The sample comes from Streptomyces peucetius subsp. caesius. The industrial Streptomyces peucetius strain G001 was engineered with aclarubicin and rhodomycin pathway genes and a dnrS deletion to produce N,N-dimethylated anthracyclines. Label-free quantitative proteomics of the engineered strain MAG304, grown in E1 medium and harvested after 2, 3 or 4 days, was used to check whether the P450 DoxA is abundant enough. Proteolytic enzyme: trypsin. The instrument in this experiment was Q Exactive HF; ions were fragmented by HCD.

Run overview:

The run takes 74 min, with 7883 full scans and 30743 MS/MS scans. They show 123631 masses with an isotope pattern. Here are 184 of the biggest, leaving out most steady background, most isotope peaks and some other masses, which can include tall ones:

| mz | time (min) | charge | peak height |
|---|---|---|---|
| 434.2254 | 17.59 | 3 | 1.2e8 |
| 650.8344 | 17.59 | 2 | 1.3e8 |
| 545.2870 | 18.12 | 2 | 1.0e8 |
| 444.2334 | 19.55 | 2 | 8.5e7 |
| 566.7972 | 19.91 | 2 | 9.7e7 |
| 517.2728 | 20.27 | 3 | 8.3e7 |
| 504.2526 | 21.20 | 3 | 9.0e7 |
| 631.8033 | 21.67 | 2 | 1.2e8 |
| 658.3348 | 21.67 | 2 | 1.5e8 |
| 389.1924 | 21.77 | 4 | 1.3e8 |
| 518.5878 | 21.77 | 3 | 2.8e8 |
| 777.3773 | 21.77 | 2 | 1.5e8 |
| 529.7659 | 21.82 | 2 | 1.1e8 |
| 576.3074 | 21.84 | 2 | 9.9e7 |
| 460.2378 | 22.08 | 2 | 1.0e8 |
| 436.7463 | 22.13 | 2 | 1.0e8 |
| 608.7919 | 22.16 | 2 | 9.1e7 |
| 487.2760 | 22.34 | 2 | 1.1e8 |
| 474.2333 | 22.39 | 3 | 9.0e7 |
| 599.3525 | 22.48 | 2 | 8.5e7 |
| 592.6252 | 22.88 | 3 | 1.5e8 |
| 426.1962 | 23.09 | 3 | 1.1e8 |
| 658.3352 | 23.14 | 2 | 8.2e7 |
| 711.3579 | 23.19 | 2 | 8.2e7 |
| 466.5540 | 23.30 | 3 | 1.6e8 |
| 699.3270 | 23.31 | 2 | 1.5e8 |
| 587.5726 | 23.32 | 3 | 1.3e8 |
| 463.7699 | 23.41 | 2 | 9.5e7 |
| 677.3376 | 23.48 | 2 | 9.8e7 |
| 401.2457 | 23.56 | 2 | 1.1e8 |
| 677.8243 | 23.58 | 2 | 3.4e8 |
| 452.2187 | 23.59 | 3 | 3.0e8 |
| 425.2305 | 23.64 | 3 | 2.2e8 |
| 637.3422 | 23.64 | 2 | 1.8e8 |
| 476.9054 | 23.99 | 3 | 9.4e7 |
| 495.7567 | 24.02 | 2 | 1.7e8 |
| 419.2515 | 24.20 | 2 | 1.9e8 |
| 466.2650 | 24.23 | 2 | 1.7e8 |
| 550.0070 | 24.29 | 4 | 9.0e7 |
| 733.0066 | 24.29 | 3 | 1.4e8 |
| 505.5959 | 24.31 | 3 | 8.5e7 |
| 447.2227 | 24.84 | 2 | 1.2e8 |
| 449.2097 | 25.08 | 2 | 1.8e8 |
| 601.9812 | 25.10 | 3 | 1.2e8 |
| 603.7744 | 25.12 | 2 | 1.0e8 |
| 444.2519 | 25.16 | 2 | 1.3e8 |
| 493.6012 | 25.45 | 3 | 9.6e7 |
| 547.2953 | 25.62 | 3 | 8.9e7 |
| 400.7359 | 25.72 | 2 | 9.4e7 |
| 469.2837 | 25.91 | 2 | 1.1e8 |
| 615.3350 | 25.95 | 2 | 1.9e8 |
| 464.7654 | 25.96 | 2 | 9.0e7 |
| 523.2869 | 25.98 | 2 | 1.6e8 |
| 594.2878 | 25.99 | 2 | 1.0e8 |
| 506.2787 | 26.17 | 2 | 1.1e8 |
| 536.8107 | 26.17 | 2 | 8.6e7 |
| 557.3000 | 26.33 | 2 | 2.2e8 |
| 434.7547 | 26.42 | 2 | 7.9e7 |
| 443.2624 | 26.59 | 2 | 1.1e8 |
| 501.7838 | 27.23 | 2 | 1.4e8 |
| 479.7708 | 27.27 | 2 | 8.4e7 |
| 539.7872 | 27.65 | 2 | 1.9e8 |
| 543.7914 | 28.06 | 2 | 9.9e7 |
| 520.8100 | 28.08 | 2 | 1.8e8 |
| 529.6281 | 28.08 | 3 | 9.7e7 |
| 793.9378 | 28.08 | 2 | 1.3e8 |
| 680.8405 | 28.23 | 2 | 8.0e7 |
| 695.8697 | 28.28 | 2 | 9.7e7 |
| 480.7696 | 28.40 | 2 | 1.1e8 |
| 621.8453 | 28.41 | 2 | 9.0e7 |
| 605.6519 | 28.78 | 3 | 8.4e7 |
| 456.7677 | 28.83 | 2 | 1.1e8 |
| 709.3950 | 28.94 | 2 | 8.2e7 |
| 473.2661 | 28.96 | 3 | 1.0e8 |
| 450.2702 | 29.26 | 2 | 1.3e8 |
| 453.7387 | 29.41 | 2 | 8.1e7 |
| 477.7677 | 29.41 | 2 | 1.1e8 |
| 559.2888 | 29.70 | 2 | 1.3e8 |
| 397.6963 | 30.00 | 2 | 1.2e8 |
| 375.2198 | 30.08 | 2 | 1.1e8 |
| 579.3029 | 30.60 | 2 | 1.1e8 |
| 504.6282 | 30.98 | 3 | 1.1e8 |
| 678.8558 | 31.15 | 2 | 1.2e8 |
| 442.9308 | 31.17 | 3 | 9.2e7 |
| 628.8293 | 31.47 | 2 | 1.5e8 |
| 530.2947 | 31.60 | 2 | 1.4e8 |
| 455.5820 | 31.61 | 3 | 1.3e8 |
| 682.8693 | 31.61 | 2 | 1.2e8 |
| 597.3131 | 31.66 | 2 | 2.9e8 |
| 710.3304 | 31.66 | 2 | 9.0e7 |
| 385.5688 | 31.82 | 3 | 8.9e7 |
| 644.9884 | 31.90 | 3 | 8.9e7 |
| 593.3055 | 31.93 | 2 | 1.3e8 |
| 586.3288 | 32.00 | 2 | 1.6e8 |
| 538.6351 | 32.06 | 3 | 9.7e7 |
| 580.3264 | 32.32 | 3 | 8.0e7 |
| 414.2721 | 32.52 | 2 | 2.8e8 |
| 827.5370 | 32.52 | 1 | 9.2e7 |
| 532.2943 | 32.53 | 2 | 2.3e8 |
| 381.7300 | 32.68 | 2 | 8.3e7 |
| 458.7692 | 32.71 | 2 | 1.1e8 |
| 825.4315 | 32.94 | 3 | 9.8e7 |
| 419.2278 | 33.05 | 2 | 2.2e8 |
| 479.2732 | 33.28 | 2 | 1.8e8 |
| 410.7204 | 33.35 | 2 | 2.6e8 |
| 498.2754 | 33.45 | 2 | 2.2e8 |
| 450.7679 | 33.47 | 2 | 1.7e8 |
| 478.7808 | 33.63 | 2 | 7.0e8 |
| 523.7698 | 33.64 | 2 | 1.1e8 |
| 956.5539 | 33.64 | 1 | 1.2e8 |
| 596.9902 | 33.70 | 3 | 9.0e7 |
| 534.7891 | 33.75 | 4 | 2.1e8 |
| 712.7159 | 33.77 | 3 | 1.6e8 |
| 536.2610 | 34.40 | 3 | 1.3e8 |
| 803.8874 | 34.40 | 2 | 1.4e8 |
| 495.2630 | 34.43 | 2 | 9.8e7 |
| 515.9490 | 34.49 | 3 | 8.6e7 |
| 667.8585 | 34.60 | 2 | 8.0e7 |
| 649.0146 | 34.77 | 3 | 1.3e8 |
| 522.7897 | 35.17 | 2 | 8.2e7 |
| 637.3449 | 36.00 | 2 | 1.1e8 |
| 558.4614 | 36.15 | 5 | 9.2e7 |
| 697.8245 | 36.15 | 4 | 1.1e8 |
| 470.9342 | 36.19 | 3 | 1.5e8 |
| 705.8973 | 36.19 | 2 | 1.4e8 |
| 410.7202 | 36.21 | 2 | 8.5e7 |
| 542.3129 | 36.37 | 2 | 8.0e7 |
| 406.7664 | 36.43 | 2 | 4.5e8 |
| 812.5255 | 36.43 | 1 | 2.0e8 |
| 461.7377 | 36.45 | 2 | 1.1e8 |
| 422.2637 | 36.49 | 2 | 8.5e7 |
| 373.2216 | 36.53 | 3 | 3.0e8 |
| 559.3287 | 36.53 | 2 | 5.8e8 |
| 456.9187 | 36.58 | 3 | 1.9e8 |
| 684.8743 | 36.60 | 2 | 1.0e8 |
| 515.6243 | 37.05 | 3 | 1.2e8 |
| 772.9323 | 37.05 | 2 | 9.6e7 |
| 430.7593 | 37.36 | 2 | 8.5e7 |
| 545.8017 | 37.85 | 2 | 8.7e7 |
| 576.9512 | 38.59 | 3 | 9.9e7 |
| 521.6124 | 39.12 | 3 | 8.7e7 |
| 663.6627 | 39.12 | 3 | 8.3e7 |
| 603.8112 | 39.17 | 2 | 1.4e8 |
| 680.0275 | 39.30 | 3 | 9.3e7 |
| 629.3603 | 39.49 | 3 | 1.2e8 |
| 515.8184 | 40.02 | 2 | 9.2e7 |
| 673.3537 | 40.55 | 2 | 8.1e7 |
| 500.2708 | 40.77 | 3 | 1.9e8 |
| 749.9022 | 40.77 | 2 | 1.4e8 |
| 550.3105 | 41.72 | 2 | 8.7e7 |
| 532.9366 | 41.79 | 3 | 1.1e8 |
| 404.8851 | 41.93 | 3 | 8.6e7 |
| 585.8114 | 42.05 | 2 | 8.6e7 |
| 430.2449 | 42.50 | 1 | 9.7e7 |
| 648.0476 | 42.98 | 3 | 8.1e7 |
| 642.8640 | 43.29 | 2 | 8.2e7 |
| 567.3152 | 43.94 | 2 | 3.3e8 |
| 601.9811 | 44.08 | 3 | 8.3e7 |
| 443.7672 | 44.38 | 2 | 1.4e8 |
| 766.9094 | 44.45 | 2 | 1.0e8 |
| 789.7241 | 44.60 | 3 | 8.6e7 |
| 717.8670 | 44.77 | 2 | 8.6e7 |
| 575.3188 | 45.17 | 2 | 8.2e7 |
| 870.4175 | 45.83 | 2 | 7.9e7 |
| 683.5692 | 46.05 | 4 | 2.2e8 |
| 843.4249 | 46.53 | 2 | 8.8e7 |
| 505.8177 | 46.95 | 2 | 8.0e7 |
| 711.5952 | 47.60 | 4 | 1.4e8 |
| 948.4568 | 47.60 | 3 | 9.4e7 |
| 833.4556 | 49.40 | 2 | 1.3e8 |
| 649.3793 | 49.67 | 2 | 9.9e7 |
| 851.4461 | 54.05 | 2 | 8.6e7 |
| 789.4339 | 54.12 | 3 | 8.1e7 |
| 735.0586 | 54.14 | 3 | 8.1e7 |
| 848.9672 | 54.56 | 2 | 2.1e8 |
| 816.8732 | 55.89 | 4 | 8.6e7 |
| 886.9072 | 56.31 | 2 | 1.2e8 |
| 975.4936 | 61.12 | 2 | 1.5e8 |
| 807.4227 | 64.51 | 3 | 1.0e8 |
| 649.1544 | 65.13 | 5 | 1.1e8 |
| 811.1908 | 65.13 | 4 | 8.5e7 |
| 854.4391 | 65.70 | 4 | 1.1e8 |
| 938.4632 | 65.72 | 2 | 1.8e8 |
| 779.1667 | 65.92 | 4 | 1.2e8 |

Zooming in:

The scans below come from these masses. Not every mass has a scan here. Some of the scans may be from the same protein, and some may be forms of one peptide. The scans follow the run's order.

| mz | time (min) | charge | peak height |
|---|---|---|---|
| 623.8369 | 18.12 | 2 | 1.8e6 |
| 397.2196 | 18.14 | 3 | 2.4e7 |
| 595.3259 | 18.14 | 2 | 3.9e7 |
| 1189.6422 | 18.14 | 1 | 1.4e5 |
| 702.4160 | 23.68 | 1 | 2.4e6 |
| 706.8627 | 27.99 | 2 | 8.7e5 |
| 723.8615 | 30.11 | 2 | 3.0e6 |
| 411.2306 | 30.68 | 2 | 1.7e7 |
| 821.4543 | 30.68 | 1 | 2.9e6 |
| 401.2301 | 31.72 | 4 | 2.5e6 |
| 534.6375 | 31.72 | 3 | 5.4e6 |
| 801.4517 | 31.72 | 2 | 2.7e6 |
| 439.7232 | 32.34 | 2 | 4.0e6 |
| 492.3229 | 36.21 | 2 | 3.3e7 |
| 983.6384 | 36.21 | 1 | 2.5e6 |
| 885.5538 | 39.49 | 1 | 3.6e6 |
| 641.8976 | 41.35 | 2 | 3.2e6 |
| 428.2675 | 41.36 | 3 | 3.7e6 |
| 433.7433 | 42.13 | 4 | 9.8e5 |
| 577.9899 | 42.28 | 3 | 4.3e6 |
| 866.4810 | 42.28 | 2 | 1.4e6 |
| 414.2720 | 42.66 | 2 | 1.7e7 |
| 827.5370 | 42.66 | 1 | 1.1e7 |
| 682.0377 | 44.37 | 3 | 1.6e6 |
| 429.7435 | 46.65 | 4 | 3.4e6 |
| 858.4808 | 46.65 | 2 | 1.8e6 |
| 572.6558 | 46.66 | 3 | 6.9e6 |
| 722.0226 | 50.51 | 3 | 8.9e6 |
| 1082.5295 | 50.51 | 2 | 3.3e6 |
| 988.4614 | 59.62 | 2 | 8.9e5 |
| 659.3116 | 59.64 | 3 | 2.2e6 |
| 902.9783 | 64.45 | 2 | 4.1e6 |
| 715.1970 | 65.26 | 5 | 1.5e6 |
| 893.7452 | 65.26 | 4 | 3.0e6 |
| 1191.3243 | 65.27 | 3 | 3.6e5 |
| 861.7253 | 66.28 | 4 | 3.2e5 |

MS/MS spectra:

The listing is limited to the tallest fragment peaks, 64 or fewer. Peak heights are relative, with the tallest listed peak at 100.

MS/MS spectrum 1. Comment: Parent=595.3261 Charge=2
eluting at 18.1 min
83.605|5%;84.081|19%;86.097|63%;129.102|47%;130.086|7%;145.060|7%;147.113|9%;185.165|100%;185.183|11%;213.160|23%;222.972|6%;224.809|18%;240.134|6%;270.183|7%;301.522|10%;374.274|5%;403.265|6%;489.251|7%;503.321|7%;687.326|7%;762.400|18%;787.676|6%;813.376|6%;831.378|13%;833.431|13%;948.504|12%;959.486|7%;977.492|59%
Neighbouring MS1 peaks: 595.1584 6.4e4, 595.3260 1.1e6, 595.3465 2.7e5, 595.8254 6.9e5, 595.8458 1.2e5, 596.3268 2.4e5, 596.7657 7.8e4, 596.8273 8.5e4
Possible sequences:
1) VIGSAGSDEKVK: high
From: NADP-dependent oxidoreductase (OGH68_10940, A0ABY6I5E0)
Marked peaks: immonium K-NH3 at 84.081 | immonium L/I at 86.097 | y1-H2O at 129.102 | y1-NH3 at 130.086 | internal-GS at 145.060 | y1 at 147.113 | a2 at 185.165 | b2 at 213.160 | b3 at 270.183 | y3 at 374.274 | y10++ at 489.251 | y4 at 503.321 | b8 at 687.326 | y7 at 762.400 | y8 at 833.431 | y10-H2O at 959.486 | y10 at 977.492

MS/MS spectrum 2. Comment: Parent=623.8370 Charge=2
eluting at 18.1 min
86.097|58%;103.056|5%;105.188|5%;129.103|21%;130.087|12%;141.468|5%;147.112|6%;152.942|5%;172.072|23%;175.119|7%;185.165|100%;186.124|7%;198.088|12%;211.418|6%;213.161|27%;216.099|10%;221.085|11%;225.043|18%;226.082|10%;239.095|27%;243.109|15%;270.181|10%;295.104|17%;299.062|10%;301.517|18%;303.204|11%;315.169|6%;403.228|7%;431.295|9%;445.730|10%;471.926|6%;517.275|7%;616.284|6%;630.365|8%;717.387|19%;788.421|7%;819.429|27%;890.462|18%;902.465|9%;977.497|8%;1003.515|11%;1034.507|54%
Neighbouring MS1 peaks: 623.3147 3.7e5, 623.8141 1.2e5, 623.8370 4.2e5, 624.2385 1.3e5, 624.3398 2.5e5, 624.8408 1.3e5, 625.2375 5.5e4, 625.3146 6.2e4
Relative to scan 1, this peptide measures about 57.02 Da heavier. The peaks in common include scan 1's b2, b3 and y1. Moved by the same mass: scan 1's y3 to 431.295, y7 to 819.429, y8 to 890.462, y10 to 1034.507.
Possible sequences:
1) VIGSAGSDEK(+57.02)VK: low
From: NADP-dependent oxidoreductase (OGH68_10940, A0ABY6I5E0), if the peptide is right
Marked peaks: immonium L/I at 86.097 | y1-H2O at 129.103 | y1-NH3 at 130.087 | y1 at 147.112 | a2 at 185.165 | internal-GSA-H2O at 198.088 | b2 at 213.161 | internal-GSA at 216.099 | b3 at 270.181 | internal-EK(+57.02) at 315.169 | y3 at 431.295 | y8++ at 445.730 | y7 at 819.429 | y8 at 890.462 | y9 at 977.497 | y10 at 1034.507

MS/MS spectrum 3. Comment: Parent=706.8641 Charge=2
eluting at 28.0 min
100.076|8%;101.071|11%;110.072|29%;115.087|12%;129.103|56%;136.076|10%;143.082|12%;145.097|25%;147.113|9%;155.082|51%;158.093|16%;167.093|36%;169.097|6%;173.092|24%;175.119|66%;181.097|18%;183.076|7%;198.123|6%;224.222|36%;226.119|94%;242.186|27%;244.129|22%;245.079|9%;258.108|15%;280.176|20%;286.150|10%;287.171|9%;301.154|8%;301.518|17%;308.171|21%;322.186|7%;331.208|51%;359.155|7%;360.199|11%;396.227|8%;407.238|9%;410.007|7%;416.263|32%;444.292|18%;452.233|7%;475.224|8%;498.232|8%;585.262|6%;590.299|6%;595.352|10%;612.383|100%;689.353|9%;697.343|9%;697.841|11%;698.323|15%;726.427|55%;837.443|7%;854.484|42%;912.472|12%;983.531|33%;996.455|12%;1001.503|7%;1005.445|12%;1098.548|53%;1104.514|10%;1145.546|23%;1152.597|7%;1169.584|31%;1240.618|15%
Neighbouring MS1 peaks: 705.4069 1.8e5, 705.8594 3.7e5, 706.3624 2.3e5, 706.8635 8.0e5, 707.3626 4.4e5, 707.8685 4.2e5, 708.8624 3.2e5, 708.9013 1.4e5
Possible sequences:
1) ATAADEQNPALGVR: high
Marked peaks: immonium Q at 101.071 | internal-AA-CO at 115.087 | internal-AA at 143.082 | a2 at 145.097 | b2-H2O at 155.082 | y1-NH3 at 158.093 | internal-PA at 169.097 | b2 at 173.092 | y1 at 175.119 | b3-H2O at 226.119 | b3 at 244.129 | internal-DE at 245.079 | internal-EQ at 258.108 | y3 at 331.208 | internal-TAAD at 359.155 | internal-NPAL at 396.227 | y4 at 444.292 | y6-NH3 at 595.352 | y6 at 612.383 | y7 at 726.427 | y8-NH3 at 837.443 | y8 at 854.484 | y9 at 983.531 | y10 at 1098.548 | y11 at 1169.584 | y12 at 1240.618

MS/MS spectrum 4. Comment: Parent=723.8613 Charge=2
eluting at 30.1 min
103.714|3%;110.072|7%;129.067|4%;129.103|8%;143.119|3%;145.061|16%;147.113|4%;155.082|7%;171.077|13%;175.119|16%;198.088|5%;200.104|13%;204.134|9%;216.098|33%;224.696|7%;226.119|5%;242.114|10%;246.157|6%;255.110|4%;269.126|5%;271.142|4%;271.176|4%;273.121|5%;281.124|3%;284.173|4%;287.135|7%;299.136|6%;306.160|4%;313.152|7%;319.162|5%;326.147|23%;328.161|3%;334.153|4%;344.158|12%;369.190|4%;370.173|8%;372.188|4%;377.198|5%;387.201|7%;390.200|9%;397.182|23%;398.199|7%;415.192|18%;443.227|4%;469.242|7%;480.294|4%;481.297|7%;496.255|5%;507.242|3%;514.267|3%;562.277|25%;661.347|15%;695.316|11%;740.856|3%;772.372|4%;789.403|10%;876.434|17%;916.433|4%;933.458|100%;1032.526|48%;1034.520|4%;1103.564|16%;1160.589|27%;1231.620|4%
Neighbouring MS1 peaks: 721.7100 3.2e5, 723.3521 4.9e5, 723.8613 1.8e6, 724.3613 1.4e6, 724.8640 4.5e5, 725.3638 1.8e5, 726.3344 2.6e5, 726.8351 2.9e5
Possible sequences:
1) SGAAGAVGSQVGQMAR: high
From: NADP-dependent oxidoreductase (OGH68_10940, A0ABY6I5E0)
Marked peaks: internal-GA at 129.067 | b2 at 145.061 | y1 at 175.119 | b3-H2O at 198.088 | internal-GAA at 200.104 | b3 at 216.098 | y2 at 246.157 | internal-GSQ-H2O at 255.110 | b4-H2O at 269.126 | internal-AAGA at 271.142 | internal-GSQ at 273.121 | b4 at 287.135 | b5-H2O at 326.147 | b5 at 344.158 | internal-VGSQ at 372.188 | y3 at 377.198 | a6 at 387.201 | b6-H2O at 397.182 | b6 at 415.192 | b7-H2O at 496.255 | b7 at 514.267 | y5 at 562.277 | y6 at 661.347 | y7-NH3 at 772.372 | y7 at 789.403 | y8 at 876.434 | y9-NH3 at 916.433 | y9 at 933.458 | y10 at 1032.526 | y11 at 1103.564 | y12 at 1160.589 | y13 at 1231.620

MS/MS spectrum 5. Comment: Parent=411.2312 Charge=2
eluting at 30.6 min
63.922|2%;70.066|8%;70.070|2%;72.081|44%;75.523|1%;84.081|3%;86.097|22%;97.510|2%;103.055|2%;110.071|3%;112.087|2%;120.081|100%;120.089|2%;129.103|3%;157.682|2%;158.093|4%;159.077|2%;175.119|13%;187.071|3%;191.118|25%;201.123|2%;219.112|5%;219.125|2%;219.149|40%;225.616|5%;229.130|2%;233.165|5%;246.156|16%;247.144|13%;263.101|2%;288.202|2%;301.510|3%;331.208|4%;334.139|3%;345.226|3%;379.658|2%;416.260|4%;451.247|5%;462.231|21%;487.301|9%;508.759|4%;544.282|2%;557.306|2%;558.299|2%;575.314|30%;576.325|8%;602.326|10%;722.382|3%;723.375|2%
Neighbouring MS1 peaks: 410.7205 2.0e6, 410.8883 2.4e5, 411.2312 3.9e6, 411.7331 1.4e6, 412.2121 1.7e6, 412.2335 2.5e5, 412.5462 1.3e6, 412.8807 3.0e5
Possible sequences:
1) VFLSEAR: high
Marked peaks: immonium V at 72.081 | immonium L/I at 86.097 | immonium R-NH3 at 112.087 | immonium F at 120.081 | y1-NH3 at 158.093 | y1 at 175.119 | internal-LS at 201.123 | a2 at 219.149 | y2 at 246.156 | b2 at 247.144 | y4 at 462.231 | y5-H2O at 557.306 | y5 at 575.314 | y6 at 722.382

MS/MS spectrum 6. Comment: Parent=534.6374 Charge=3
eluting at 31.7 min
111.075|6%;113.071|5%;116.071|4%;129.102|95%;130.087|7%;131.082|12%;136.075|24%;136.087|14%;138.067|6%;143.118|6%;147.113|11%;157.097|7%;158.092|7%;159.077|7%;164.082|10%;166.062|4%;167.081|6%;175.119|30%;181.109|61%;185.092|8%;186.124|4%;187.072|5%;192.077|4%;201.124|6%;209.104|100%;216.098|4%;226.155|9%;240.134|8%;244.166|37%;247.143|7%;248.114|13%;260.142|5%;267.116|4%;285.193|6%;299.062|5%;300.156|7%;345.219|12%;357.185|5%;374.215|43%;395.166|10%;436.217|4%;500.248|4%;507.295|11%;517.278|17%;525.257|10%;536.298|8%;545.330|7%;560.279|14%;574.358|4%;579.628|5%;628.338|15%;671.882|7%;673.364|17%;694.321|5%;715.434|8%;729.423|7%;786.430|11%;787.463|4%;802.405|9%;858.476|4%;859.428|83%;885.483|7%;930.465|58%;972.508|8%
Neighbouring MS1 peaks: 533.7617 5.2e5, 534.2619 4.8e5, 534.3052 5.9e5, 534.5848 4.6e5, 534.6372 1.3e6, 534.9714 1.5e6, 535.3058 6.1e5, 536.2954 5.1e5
Possible sequences:
1) MKADLEKAGITVTPK: fairly high
Marked peaks: y1-H2O at 129.102 | y1-NH3 at 130.087 | y1 at 147.113 | y2-H2O at 226.155 | y2 at 244.166 | b2 at 260.142 | y5 at 545.330 | y13++ at 671.882 | y7 at 715.434

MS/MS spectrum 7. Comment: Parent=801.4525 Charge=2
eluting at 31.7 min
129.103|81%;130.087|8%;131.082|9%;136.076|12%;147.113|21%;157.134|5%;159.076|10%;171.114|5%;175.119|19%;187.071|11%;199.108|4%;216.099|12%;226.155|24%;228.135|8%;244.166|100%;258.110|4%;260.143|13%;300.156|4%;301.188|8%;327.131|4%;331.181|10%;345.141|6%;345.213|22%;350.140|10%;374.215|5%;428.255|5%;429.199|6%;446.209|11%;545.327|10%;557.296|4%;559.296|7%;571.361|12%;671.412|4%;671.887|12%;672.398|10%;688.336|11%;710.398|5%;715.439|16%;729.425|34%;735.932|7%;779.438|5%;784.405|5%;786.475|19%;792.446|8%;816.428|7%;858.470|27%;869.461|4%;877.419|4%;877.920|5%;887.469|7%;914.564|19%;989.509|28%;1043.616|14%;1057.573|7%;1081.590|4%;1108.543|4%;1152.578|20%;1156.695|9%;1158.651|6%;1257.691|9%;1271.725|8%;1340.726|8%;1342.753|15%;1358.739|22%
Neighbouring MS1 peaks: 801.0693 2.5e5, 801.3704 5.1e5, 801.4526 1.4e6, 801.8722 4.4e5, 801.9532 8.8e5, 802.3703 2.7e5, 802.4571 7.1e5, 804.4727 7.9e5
Same neutral mass as scan 6, in a different charge state and at about the same time. Recurring here: that scan's b2, y1, y2, y5, y7 and y13++.
Possible sequences:
1) MKADLEKAGITVTPK: high
Marked peaks: y1-H2O at 129.103 | y1-NH3 at 130.087 | y1 at 147.113 | internal-AD-CO at 159.076 | internal-GI at 171.114 | internal-AD at 187.071 | internal-TP at 199.108 | y2-H2O at 226.155 | y2 at 244.166 | b2 at 260.143 | internal-ADL at 300.156 | b3 at 331.181 | y3 at 345.213 | internal-ADLE at 429.199 | b4 at 446.209 | y5 at 545.327 | b5 at 559.296 | y13++ at 671.887 | b6 at 688.336 | y7 at 715.439 | y14++ at 735.932 | y8 at 786.475 | p-H2O++ at 792.446 | b7 at 816.428 | b8-H2O at 869.461 | b8 at 887.469 | y9 at 914.564 | y10 at 1043.616 | b10 at 1057.573 | y11 at 1156.695 | b12 at 1257.691 | y12 at 1271.725 | b13-H2O at 1340.726 | y13 at 1342.753 | b13 at 1358.739

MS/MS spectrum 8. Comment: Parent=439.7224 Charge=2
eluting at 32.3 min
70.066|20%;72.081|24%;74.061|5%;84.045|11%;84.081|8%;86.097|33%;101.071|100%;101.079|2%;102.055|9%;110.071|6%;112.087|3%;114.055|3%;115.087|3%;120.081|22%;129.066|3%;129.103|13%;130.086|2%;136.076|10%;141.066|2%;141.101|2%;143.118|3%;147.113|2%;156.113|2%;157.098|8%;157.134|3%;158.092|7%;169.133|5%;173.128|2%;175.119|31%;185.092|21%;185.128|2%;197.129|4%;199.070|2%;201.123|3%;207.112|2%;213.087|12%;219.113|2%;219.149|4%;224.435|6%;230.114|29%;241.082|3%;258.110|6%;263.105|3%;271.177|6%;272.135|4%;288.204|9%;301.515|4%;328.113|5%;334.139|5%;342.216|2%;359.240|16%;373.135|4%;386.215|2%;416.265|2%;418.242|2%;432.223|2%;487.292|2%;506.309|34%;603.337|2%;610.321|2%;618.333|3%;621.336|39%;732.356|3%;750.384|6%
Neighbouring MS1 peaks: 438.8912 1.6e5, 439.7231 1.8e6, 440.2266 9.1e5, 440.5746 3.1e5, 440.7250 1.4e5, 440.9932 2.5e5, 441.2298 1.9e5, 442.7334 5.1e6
Possible sequences:
1) (+57.02)-AEDFALR: fairly high
From: NADP-dependent oxidoreductase (OGH68_10940, A0ABY6I5E0)
Marked peaks: immonium E-H2O at 84.045 | immonium L/I at 86.097 | a1 at 101.071 | immonium E at 102.055 | immonium R-NH3 at 112.087 | immonium F at 120.081 | b1 at 129.066 | internal-AL-CO at 157.134 | y1-NH3 at 158.092 | y1 at 175.119 | internal-AL at 185.128 | internal-FA at 219.113 | a2 at 230.114 | b2 at 258.110 | internal-DF at 263.105 | y2-NH3 at 271.177 | y2 at 288.204 | internal-DFA at 334.139 | y3-NH3 at 342.216 | y3 at 359.240 | b3 at 373.135 | y4 at 506.309 | y5 at 621.336 | y6 at 750.384

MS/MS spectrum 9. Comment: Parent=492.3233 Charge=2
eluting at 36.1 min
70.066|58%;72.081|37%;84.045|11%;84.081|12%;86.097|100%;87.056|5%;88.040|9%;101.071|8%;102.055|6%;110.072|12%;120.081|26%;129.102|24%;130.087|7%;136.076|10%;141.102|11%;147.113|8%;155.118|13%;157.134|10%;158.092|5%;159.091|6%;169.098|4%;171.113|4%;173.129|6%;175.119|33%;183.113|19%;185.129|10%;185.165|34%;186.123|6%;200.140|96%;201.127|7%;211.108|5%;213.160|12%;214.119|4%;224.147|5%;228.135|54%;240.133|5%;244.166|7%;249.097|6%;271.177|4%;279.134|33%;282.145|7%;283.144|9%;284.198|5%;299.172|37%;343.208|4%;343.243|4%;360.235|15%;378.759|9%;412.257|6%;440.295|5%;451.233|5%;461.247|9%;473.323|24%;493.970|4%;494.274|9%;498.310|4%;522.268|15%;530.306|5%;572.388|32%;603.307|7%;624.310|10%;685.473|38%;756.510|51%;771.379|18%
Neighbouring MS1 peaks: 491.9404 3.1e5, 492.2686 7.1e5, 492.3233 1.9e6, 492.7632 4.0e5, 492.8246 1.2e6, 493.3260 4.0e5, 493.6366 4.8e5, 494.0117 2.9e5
Possible sequences:
1) NLALVIGKR: high
From: NADP-dependent oxidoreductase (OGH68_10940, A0ABY6I5E0)
Marked peaks: immonium V at 72.081 | immonium K-NH3 at 84.081 | immonium L/I at 86.097 | a1 at 87.056 | internal-LA-CO at 157.134 | y1-NH3 at 158.092 | internal-IG at 171.113 | y1 at 175.119 | internal-LA at 185.129 | internal-LV-CO at 185.165 | internal-GK at 186.123 | a2 at 200.140 | b2-NH3 at 211.108 | internal-LV at 213.160 | b2 at 228.135 | a3 at 271.177 | b3-NH3 at 282.145 | internal-ALV at 284.198 | b3 at 299.172 | y3-NH3 at 343.208 | y6++ at 343.243 | y3 at 360.235 | y7++ at 378.759 | b4 at 412.257 | y4 at 473.323 | y5 at 572.388 | y6 at 685.473 | y7 at 756.510

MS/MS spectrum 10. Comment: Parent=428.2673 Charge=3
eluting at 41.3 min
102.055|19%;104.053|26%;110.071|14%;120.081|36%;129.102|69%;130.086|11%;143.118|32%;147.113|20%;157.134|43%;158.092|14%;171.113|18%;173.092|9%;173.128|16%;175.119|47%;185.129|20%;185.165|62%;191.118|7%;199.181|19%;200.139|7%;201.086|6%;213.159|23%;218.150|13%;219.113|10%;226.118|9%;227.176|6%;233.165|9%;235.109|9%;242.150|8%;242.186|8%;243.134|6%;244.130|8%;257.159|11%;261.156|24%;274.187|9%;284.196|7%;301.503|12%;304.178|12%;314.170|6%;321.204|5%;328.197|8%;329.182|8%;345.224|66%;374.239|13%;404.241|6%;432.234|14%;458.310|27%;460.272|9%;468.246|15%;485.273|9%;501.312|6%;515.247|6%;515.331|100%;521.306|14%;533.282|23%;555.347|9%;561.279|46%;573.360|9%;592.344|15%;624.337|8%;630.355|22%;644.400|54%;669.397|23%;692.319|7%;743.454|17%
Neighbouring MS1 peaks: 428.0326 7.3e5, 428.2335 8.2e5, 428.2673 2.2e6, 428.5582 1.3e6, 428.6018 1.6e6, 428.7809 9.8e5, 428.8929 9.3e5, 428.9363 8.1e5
Possible sequences:
1) AIKLENVGIAVR: high
Marked peaks: immonium E at 102.055 | a2 at 157.134 | y1-NH3 at 158.092 | y1 at 175.119 | b2 at 185.129 | internal-GIA at 242.150 | y2-NH3 at 257.159 | y2 at 274.187 | internal-IAV at 284.196 | y3-NH3 at 328.197 | y3 at 345.224 | b8-H2O++ at 404.241 | y4 at 458.310 | internal-KLEN at 485.273 | y5 at 515.331 | b5 at 555.347 | b6 at 669.397

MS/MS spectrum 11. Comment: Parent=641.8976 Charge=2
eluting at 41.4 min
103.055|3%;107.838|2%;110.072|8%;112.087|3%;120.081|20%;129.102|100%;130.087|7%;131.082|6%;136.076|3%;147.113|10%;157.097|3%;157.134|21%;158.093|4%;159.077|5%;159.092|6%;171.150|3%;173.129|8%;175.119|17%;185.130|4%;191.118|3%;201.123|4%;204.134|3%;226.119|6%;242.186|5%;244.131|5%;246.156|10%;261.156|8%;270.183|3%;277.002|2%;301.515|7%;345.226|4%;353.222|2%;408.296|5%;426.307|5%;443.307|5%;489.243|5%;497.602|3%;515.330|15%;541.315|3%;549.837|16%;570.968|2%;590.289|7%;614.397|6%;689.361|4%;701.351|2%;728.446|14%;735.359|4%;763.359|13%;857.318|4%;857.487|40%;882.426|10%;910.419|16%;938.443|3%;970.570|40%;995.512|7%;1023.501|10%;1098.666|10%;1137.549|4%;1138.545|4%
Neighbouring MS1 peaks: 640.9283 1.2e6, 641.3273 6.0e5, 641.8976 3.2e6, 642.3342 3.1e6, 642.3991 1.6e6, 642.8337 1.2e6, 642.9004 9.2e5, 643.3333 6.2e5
The same neutral mass as scan 10, at another charge and at about the same time. Recurring here: that scan's b2, y1, y3 and y5.
Possible sequences:
1) AIKLENVGIAVR: high
Marked peaks: immonium R-NH3 at 112.087 | a2 at 157.134 | y1-NH3 at 158.093 | y1 at 175.119 | b2 at 185.130 | internal-VGI at 270.183 | y3 at 345.226 | b4-H2O at 408.296 | b4 at 426.307 | y5 at 515.330 | y10-NH3++ at 541.315 | y10++ at 549.837 | y6 at 614.397 | y7 at 728.446 | y8 at 857.487 | y9 at 970.570 | y10 at 1098.666

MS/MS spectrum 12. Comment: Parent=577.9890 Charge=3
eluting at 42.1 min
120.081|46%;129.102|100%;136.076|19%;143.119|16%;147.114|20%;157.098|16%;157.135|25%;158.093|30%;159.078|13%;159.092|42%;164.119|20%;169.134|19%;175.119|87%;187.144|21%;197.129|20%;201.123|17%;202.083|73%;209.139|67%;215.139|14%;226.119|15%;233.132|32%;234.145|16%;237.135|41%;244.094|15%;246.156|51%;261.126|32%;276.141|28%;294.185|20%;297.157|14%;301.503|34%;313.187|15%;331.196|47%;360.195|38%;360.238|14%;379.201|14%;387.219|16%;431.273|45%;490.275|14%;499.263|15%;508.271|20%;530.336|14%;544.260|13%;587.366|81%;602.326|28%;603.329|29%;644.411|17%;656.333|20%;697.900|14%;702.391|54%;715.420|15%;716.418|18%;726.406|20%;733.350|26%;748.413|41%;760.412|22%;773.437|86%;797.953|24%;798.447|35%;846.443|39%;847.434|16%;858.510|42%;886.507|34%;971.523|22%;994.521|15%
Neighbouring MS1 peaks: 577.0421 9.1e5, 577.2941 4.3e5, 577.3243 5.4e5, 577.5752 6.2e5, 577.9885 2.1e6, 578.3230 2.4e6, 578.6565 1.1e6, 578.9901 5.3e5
Possible sequences:
1) M(+15.99)KTIDQLLADGVAGKR: high
Marked peaks: y1-NH3 at 158.093 | y1 at 175.119 | internal-ADG at 244.094 | b2 at 276.141 | y6++ at 294.185 | b3-CH4SO at 313.187 | y3 at 360.238 | y8++ at 387.219 | y4 at 431.273 | b4 at 490.275 | y5 at 530.336 | y6 at 587.366 | y7 at 702.391 | b6 at 733.350 | y8 at 773.437 | b7 at 846.443 | y9 at 886.507

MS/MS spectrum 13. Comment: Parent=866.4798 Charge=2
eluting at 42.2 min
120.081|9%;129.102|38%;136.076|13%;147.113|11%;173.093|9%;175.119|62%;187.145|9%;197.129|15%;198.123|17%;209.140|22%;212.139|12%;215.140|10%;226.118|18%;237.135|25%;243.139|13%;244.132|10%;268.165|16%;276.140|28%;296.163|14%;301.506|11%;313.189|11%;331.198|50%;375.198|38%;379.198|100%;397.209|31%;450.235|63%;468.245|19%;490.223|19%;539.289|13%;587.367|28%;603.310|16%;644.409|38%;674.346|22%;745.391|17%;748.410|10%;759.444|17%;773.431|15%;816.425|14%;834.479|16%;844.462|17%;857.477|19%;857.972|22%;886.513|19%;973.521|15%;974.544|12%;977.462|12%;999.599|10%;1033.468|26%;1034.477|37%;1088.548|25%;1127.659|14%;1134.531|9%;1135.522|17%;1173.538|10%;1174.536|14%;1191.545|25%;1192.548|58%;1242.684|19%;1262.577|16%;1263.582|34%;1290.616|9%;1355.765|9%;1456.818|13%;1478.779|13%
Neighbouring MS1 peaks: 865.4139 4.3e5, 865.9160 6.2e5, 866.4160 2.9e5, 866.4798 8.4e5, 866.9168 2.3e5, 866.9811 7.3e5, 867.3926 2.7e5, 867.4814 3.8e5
Same neutral mass as scan 12, in a different charge state and at about the same time. Shared peaks include that scan's b2, y1, y6, y8 and y9.
Possible sequences:
1) M(+15.99)KTIDQLLADGVAGKR: high
Marked peaks: y1 at 175.119 | b2-CH4SO at 212.139 | b2 at 276.140 | b3-CH4SO at 313.189 | y6 at 587.367 | y8 at 773.431 | p-CH4SO++ at 834.479 | p-H2O++ at 857.477 | p-NH3++ at 857.972 | y9 at 886.513 | y10 at 999.599 | y11 at 1127.659 | y12 at 1242.684 | y13 at 1355.765 | y14 at 1456.818

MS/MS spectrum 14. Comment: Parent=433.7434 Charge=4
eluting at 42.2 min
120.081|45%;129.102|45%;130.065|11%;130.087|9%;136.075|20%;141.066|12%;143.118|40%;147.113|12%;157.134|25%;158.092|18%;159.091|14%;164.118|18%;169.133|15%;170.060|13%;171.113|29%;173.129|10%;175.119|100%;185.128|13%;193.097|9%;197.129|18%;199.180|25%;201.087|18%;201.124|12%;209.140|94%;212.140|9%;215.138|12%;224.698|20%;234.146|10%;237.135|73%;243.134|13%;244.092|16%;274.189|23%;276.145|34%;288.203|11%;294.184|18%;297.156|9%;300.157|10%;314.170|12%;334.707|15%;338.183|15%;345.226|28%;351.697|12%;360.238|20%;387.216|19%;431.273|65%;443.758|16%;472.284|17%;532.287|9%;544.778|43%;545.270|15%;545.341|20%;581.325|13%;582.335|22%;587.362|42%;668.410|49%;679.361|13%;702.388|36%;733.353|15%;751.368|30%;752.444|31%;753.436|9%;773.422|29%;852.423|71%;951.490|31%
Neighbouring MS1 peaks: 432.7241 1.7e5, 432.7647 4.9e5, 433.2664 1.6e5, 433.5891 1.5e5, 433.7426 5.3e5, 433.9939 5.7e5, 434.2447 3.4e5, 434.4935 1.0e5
Same neutral mass as scan 13, at another charge and at about the same time. Shared peaks include scan 13's y1, y6 and y8.
Possible sequences:
1) M(+15.99)KTIDQLLADGVAGKR: high
Marked peaks: y1-NH3 at 158.092 | y1 at 175.119 | b2-CH4SO at 212.140 | internal-ADG at 244.092 | y6++ at 294.184 | internal-LAD at 300.157 | y7++ at 351.697 | y3 at 360.238 | y8++ at 387.216 | y4 at 431.273 | y9++ at 443.758 | y6 at 587.362 | y7 at 702.388 | b6 at 733.353 | y8 at 773.422

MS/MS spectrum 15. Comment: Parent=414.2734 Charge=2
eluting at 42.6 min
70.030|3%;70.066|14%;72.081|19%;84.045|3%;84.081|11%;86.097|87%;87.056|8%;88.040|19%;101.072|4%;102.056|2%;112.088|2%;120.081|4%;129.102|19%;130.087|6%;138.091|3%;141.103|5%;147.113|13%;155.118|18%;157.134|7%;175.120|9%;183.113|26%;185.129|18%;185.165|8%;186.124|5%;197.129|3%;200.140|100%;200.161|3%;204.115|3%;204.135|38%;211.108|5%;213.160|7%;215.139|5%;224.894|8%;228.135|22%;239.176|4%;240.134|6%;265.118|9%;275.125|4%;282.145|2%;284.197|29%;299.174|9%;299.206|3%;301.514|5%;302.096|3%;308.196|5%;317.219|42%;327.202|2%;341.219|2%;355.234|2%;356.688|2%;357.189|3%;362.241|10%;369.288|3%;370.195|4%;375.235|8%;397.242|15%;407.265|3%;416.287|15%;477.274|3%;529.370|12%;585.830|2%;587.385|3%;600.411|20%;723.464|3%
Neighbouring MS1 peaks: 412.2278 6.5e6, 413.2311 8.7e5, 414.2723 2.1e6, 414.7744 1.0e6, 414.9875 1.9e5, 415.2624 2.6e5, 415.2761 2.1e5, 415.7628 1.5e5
Relative to scan 9, the neutral mass is about 156.10 Da lighter. Recurring here: that scan's b2 and b3. Shifted by that mass: that scan's y3 to 204.135 (y2 here), y4 to 317.219 (y3 here), y5 to 416.287 (y4 here), y6 to 529.370 (y5 here), y7 to 600.411 (y6 here).
Possible sequences:
1) NLALVIGK: high
From: NADP-dependent oxidoreductase (OGH68_10940, A0ABY6I5E0)
Marked peaks: immonium V at 72.081 | immonium K-NH3 at 84.081 | immonium L/I at 86.097 | a1 at 87.056 | y1-H2O at 129.102 | y1-NH3 at 130.087 | y1 at 147.113 | internal-LA-CO at 157.134 | internal-LA at 185.129 | internal-LV-CO at 185.165 | y2-H2O at 186.124 | a2 at 200.140 | y2 at 204.135 | b2-NH3 at 211.108 | internal-LV at 213.160 | b2 at 228.135 | b3-NH3 at 282.145 | internal-ALV at 284.197 | b3 at 299.174 | y3-H2O at 299.206 | y3 at 317.219 | y4 at 416.287 | y5 at 529.370 | y6 at 600.411

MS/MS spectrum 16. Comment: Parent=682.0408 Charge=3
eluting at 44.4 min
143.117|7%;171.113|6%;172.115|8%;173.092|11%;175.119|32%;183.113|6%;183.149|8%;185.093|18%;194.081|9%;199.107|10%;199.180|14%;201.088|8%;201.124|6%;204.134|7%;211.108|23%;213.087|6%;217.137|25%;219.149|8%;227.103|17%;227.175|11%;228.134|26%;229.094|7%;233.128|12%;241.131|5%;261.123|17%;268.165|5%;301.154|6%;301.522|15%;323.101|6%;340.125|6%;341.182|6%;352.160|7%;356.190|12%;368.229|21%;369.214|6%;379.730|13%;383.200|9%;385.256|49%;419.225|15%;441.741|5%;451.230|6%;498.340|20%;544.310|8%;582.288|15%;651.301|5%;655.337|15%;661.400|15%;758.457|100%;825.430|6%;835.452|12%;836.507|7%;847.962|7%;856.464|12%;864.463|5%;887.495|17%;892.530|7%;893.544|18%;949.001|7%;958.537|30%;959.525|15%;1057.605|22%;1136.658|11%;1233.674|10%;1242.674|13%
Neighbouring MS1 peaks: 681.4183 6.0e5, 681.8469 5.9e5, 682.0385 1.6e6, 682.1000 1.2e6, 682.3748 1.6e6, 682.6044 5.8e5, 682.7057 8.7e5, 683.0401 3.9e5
Possible sequences: no reliable match

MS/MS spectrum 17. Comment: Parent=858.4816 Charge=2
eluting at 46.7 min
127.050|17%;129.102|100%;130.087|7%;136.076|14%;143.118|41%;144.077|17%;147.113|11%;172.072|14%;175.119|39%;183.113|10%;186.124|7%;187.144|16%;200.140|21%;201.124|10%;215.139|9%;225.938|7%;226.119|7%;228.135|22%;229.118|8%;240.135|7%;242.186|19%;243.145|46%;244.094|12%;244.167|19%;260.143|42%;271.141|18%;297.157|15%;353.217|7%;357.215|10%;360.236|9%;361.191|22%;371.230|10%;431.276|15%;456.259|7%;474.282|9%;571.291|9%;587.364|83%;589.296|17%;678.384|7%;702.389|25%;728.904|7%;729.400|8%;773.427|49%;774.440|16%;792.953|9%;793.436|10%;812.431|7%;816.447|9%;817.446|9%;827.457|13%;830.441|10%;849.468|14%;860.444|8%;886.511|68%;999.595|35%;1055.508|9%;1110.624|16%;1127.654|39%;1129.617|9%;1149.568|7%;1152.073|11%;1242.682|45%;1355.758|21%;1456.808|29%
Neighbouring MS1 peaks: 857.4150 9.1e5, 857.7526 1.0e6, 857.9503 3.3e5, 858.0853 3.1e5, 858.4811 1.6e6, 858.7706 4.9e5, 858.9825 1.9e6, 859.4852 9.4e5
Against scan 14, the neutral mass is about 16.00 Da lighter. Shared peaks include that scan's y1, y3, y4, y6, y7 and y8.
Possible sequences:
1) MKTIDQLLADGVAGKR: high
Marked peaks: y1 at 175.119 | internal-GK at 186.124 | internal-TI-CO at 187.144 | internal-ID-CO at 201.124 | internal-TI at 215.139 | internal-GVA at 228.135 | internal-ID at 229.118 | internal-DQ at 244.094 | b2 at 260.143 | y3 at 360.236 | b3 at 361.191 | y4 at 431.276 | b4-H2O at 456.259 | b5-H2O at 571.291 | y6 at 587.364 | b5 at 589.296 | y13++ at 678.384 | y7 at 702.389 | y14++ at 728.904 | y14++ isotope at 729.400 | y8 at 773.427 | y15++ at 792.953 | b7-H2O at 812.431 | b7 at 830.441 | p-H2O++ at 849.468 | y9 at 886.511 | y10 at 999.595 | y11-NH3 at 1110.624 | y11 at 1127.654 | y12 at 1242.682 | y13 at 1355.758 | y14 at 1456.808

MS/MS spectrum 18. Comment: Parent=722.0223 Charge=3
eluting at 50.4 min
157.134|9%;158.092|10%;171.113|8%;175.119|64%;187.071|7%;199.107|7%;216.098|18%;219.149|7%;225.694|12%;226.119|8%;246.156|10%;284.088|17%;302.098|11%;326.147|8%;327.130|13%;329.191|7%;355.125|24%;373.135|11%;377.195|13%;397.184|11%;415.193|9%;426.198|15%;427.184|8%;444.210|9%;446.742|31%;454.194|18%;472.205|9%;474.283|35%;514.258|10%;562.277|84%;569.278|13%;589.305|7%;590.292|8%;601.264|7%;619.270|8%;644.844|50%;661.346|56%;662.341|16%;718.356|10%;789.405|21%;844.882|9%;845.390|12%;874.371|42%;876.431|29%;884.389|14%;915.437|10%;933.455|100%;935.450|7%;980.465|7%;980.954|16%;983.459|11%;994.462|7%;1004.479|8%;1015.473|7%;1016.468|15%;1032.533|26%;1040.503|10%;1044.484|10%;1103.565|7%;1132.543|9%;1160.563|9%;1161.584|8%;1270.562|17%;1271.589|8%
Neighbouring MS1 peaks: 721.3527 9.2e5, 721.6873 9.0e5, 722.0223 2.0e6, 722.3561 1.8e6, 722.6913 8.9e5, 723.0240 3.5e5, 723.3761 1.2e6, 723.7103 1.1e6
Compared with scan 4, this peptide measures about 717.34 Da heavier. The peaks in common include that scan's y3, y5, y6, y7, y8, y9, y10 and y11. Moved by the same mass: scan 4's b4 to 1004.479 (b11 here), b6 to 1132.543 (b13 here).
Possible sequences:
1) EGDAVFVSGAAGAVGSQVGQMAR: high
From: NADP-dependent oxidoreductase (OGH68_10940, A0ABY6I5E0)
Marked peaks: y1-NH3 at 158.092 | internal-AV at 171.113 | y1 at 175.119 | b2 at 187.071 | internal-SQ at 216.098 | y2 at 246.156 | b3-H2O at 284.088 | b3 at 302.098 | b4-H2O at 355.125 | b4 at 373.135 | y3 at 377.195 | a5 at 444.210 | b5-H2O at 454.194 | b5 at 472.205 | y5 at 562.277 | b6-H2O at 601.264 | b6 at 619.270 | y6 at 661.346 | y7 at 789.405 | y8 at 876.431 | y9 at 933.455 | b11 at 1004.479 | y10 at 1032.533 | y11 at 1103.565 | b13 at 1132.543

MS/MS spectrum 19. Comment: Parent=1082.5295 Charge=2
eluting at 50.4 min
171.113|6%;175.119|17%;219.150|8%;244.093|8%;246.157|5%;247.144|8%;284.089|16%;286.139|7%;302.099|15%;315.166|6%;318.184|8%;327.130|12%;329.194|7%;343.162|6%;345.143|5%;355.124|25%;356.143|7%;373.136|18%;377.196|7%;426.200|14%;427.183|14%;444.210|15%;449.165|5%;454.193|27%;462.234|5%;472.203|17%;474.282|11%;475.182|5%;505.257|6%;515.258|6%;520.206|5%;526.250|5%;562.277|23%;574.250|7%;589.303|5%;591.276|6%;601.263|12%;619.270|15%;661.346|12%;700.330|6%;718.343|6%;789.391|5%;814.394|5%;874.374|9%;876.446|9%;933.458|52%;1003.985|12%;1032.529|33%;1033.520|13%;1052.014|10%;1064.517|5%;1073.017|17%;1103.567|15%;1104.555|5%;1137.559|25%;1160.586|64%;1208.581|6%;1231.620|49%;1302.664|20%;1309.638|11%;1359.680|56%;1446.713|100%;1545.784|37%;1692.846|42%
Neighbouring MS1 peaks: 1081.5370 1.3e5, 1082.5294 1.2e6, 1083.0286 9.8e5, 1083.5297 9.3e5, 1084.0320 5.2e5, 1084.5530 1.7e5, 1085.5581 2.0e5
Same neutral mass as scan 18, at another charge and at about the same time. The peaks in common include that scan's y2, y3, y5, y6, y8, y9, y10 and y11.
Possible sequences:
1) EGDAVFVSGAAGAVGSQVGQMAR: high
From: NADP-dependent oxidoreductase (OGH68_10940, A0ABY6I5E0)
Marked peaks: internal-AV at 171.113 | y1 at 175.119 | internal-VF-CO at 219.150 | internal-GDA at 244.093 | y2 at 246.157 | internal-VF at 247.144 | b3-H2O at 284.089 | internal-DAV at 286.139 | b3 at 302.099 | internal-SQV at 315.166 | internal-AVF at 318.184 | internal-GDAV at 343.162 | a4 at 345.143 | b4-H2O at 355.124 | b4 at 373.136 | y3 at 377.196 | a5 at 444.210 | b5-H2O at 454.193 | b5 at 472.203 | y4 at 505.257 | y5 at 562.277 | a6 at 591.276 | b6-H2O at 601.263 | b6 at 619.270 | y6 at 661.346 | b7-H2O at 700.330 | b7 at 718.343 | y8 at 876.446 | y9 at 933.458 | y10 at 1032.529 | y11 at 1103.567 | y12 at 1160.586 | y13 at 1231.620 | y14 at 1302.664 | y15 at 1359.680 | y16 at 1446.713 | y17 at 1545.784 | y18 at 1692.846

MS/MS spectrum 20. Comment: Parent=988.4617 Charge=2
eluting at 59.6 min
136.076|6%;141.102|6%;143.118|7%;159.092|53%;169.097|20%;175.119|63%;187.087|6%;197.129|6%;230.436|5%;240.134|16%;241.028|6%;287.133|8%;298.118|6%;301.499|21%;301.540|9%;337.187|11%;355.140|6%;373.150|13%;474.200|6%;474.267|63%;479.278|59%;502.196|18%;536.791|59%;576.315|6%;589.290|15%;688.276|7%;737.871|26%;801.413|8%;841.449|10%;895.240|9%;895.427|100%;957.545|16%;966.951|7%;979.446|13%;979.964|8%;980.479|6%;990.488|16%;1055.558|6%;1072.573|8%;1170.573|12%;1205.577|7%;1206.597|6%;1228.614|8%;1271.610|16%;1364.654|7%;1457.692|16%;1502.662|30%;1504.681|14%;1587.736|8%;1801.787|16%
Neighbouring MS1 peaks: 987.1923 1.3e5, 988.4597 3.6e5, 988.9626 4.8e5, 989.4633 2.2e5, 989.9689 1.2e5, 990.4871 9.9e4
Possible sequences:
1) ADWEWTDDVLRDAVER: high
Marked peaks: immonium W at 159.092 | y1 at 175.119 | y2-NH3 at 287.133 | b3-H2O at 355.140 | b3 at 373.150 | a4 at 474.200 | y4 at 474.267 | y8++ at 479.278 | b4 at 502.196 | y9++ at 536.791 | y5 at 589.290 | b5 at 688.276 | y12++ at 737.871 | y7-NH3 at 841.449 | y14++ at 895.427 | y8 at 957.545 | p-H2O++ at 979.446 | p-NH3++ at 979.964 | y9-NH3 at 1055.558 | y9 at 1072.573 | y10-NH3 at 1170.573 | y11-NH3 at 1271.610 | y12-NH3 at 1457.692 | b12 at 1502.662 | b15 at 1801.787

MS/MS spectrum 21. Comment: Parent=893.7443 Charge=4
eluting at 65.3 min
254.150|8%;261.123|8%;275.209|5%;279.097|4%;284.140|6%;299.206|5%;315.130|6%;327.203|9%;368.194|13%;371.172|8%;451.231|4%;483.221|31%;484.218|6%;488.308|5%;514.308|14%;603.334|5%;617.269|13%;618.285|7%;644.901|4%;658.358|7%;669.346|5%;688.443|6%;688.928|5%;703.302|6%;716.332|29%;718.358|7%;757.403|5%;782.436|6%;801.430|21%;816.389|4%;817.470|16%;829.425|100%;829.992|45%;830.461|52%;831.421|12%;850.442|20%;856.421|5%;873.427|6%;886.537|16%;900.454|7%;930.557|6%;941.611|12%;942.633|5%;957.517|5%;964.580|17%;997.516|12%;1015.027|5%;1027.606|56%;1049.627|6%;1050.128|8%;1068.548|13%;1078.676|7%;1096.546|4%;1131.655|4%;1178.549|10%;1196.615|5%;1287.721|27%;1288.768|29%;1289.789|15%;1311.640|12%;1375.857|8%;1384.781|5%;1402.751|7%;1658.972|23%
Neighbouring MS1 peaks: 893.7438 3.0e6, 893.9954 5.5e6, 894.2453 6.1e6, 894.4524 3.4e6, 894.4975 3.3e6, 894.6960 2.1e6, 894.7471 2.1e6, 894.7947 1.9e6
Possible sequences:
1) RAEMEVIPAAQDYGLGVIPWSPLHGGLLGGVIKK: fairly high
From: Aldo/keto reductase (OGH68_16035, A0ABY6I7L1)
Marked peaks: y2 at 275.209 | internal-AQD at 315.130 | internal-GLGV at 327.203 | internal-PAAQ at 368.194 | internal-PWS at 371.172 | internal-PAAQD at 483.221 | b5 at 617.269 | y13++ at 644.901 | b6 at 716.332 | a7 at 801.430 | b7 at 829.425 | y16++ at 829.992 | y17++ at 886.537 | y10 at 941.611 | y19++ at 964.580 | b9 at 997.516 | y21++ at 1049.627 | y21++ isotope at 1050.128 | b10 at 1068.548 | y11 at 1078.676 | b11 at 1196.615 | b12 at 1311.640 | y14 at 1375.857 | y16 at 1658.972
Likely interfering peptide: NTPGVTGFVGNAYDPYPLTLDEIVK (3+, m/z 894.12): y4 at 488.308 | y5 at 603.334 | y7 at 817.470 | y8 at 930.557 | y9 at 1027.606 | y11 at 1287.721 | y12 at 1402.751

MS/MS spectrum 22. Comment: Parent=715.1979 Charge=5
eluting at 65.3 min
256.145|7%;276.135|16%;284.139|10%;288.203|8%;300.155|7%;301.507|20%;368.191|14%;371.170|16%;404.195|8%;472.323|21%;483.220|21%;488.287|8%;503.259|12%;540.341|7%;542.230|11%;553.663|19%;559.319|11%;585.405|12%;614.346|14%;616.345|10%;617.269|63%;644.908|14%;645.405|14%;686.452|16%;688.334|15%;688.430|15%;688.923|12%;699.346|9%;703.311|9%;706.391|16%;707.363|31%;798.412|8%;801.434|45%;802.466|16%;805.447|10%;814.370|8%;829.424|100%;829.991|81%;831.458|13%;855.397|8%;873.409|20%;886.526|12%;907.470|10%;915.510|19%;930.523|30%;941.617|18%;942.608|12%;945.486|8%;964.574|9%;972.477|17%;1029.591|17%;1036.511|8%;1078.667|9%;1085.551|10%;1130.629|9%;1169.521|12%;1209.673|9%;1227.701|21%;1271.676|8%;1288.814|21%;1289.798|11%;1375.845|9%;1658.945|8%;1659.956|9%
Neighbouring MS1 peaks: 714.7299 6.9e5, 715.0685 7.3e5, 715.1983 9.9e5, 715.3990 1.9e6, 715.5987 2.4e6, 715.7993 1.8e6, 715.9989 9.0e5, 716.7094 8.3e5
The same neutral mass as scan 21, at another charge and at about the same time. Shared peaks include scan 21's y10, y11, y13++, y14, y16, y16++, y17++ and y19++.
Possible sequences:
1) RAEMEVIPAAQDYGLGVIPWSPLHGGLLGGVIKK: fairly high
From: Aldo/keto reductase (OGH68_16035, A0ABY6I7L1)
Marked peaks: internal-PAAQ at 368.191 | internal-PWS at 371.170 | internal-PAAQD at 483.220 | y16+++ at 553.663 | b5 at 617.269 | y13++ at 644.908 | y13++ isotope at 645.405 | y14++ at 688.430 | a7 at 801.434 | b7 at 829.424 | y16++ at 829.991 | y17++ at 886.526 | y10 at 941.617 | y19++ at 964.574 | y11 at 1078.667 | y13 at 1288.814 | y14 at 1375.845 | y16 at 1658.945 | y16 isotope at 1659.956

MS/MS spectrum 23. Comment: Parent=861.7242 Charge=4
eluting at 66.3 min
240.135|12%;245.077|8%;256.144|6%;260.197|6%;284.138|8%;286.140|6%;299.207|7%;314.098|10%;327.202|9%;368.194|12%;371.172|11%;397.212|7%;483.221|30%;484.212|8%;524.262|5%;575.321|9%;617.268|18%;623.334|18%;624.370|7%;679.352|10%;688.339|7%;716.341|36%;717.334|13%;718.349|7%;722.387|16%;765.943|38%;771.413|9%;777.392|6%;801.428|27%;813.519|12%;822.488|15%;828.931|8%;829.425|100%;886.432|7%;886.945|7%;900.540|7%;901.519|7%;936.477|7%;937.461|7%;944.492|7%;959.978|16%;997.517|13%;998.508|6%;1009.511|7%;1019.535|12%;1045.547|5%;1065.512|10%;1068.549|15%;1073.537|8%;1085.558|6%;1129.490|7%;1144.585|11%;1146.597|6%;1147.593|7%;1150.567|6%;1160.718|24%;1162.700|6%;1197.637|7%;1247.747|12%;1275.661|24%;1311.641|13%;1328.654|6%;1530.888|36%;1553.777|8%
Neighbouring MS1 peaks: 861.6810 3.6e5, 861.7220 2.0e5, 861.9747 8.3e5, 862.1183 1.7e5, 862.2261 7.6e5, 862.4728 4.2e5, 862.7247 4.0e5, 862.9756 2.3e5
Against scan 21, this peptide measures about 128.08 Da lighter. The peaks in common include scan 21's b5, b6, b7, b9, b10 and b12. Shifted by that mass, divided by the ion's charge: that scan's y10 to 813.519 (y9 here), y16 to 1530.888 (y15 here), y16++ to 765.943 (y15++ here), y17++ to 822.488 (y16++ here), y19++ to 900.540 (y18++ here).
Possible sequences:
1) RAEMEVIPAAQDYGLGVIPWSPLHGGLLGGVIK: fairly high
From: Aldo/keto reductase (OGH68_16035, A0ABY6I7L1)
Marked peaks: internal-PAA at 240.135 | internal-PW-CO at 256.144 | y2 at 260.197 | internal-PW at 284.138 | internal-GLGV at 327.202 | internal-PAAQ at 368.194 | internal-PWS at 371.172 | internal-PAAQD at 483.221 | b5 at 617.268 | y13++ at 624.370 | b6 at 716.341 | y15++ at 765.943 | a7 at 801.428 | y9 at 813.519 | y16++ at 822.488 | b7 at 829.425 | y18++ at 900.540 | b9 at 997.517 | b10 at 1068.549 | y12 at 1160.718 | y13 at 1247.747 | b12 at 1311.641 | y15 at 1530.888

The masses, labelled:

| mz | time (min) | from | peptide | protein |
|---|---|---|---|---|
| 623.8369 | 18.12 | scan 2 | VIGSAGSDEK(+57.02)VK (uncertain) | NADP-dependent oxidoreductase (A0ABY6I5E0), if the peptide is right |
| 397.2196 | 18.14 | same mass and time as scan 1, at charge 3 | VIGSAGSDEKVK | NADP-dependent oxidoreductase (A0ABY6I5E0) |
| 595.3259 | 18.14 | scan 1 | VIGSAGSDEKVK | NADP-dependent oxidoreductase (A0ABY6I5E0) |
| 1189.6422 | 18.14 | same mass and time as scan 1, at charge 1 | VIGSAGSDEKVK | NADP-dependent oxidoreductase (A0ABY6I5E0) |
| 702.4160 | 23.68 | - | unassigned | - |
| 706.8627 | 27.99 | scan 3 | ATAADEQNPALGVR | - |
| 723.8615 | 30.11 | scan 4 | SGAAGAVGSQVGQMAR | NADP-dependent oxidoreductase (A0ABY6I5E0) |
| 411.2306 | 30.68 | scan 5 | VFLSEAR | - |
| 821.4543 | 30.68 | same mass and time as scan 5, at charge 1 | VFLSEAR | - |
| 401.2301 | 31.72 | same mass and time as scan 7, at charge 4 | MKADLEKAGITVTPK | - |
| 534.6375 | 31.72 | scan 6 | MKADLEKAGITVTPK | - |
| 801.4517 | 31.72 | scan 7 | MKADLEKAGITVTPK | - |
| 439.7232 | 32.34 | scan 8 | (+57.02)-AEDFALR | NADP-dependent oxidoreductase (A0ABY6I5E0) |
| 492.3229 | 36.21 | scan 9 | NLALVIGKR | NADP-dependent oxidoreductase (A0ABY6I5E0) |
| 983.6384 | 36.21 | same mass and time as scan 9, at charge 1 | NLALVIGKR | NADP-dependent oxidoreductase (A0ABY6I5E0) |
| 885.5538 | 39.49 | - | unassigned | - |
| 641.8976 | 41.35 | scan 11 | AIKLENVGIAVR | - |
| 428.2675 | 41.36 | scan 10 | AIKLENVGIAVR | - |
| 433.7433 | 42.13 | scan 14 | M(+15.99)KTIDQLLADGVAGKR | - |
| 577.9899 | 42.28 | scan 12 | M(+15.99)KTIDQLLADGVAGKR | - |
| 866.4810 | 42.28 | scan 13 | M(+15.99)KTIDQLLADGVAGKR | - |
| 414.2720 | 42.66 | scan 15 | NLALVIGK | NADP-dependent oxidoreductase (A0ABY6I5E0) |
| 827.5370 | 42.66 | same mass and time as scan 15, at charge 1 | NLALVIGK | NADP-dependent oxidoreductase (A0ABY6I5E0) |
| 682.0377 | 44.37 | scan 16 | unassigned | - |
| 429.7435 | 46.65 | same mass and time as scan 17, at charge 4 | MKTIDQLLADGVAGKR | - |
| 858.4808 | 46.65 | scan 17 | MKTIDQLLADGVAGKR | - |
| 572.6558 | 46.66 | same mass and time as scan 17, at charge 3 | MKTIDQLLADGVAGKR | - |
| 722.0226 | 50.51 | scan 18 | EGDAVFVSGAAGAVGSQVGQMAR | NADP-dependent oxidoreductase (A0ABY6I5E0) |
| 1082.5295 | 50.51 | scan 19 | EGDAVFVSGAAGAVGSQVGQMAR | NADP-dependent oxidoreductase (A0ABY6I5E0) |
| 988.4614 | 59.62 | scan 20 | ADWEWTDDVLRDAVER | - |
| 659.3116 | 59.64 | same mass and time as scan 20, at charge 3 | ADWEWTDDVLRDAVER | - |
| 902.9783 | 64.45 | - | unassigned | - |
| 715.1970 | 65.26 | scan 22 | RAEMEVIPAAQDYGLGVIPWSPLHGGLLGGVIKK | Aldo/keto reductase (A0ABY6I7L1) |
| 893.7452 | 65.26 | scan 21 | RAEMEVIPAAQDYGLGVIPWSPLHGGLLGGVIKK | Aldo/keto reductase (A0ABY6I7L1) |
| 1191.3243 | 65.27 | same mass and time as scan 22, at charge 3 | RAEMEVIPAAQDYGLGVIPWSPLHGGLLGGVIKK | Aldo/keto reductase (A0ABY6I7L1) |
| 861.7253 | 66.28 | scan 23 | RAEMEVIPAAQDYGLGVIPWSPLHGGLLGGVIK | Aldo/keto reductase (A0ABY6I7L1) |

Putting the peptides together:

- Scans 1, 4, 8, 9, 15, 18 and 19: 6 peptides of NADP-dependent oxidoreductase (OGH68_10940, A0ABY6I5E0). These scans cover residues 23-29, 149-171, 178-189 and 265-273 of its 338 residues. Scan 2 may belong here too.
- Scans 21, 22 and 23: 2 peptides of Aldo/keto reductase (OGH68_16035, A0ABY6I7L1). These scans cover residues 195-228 of its 329 residues.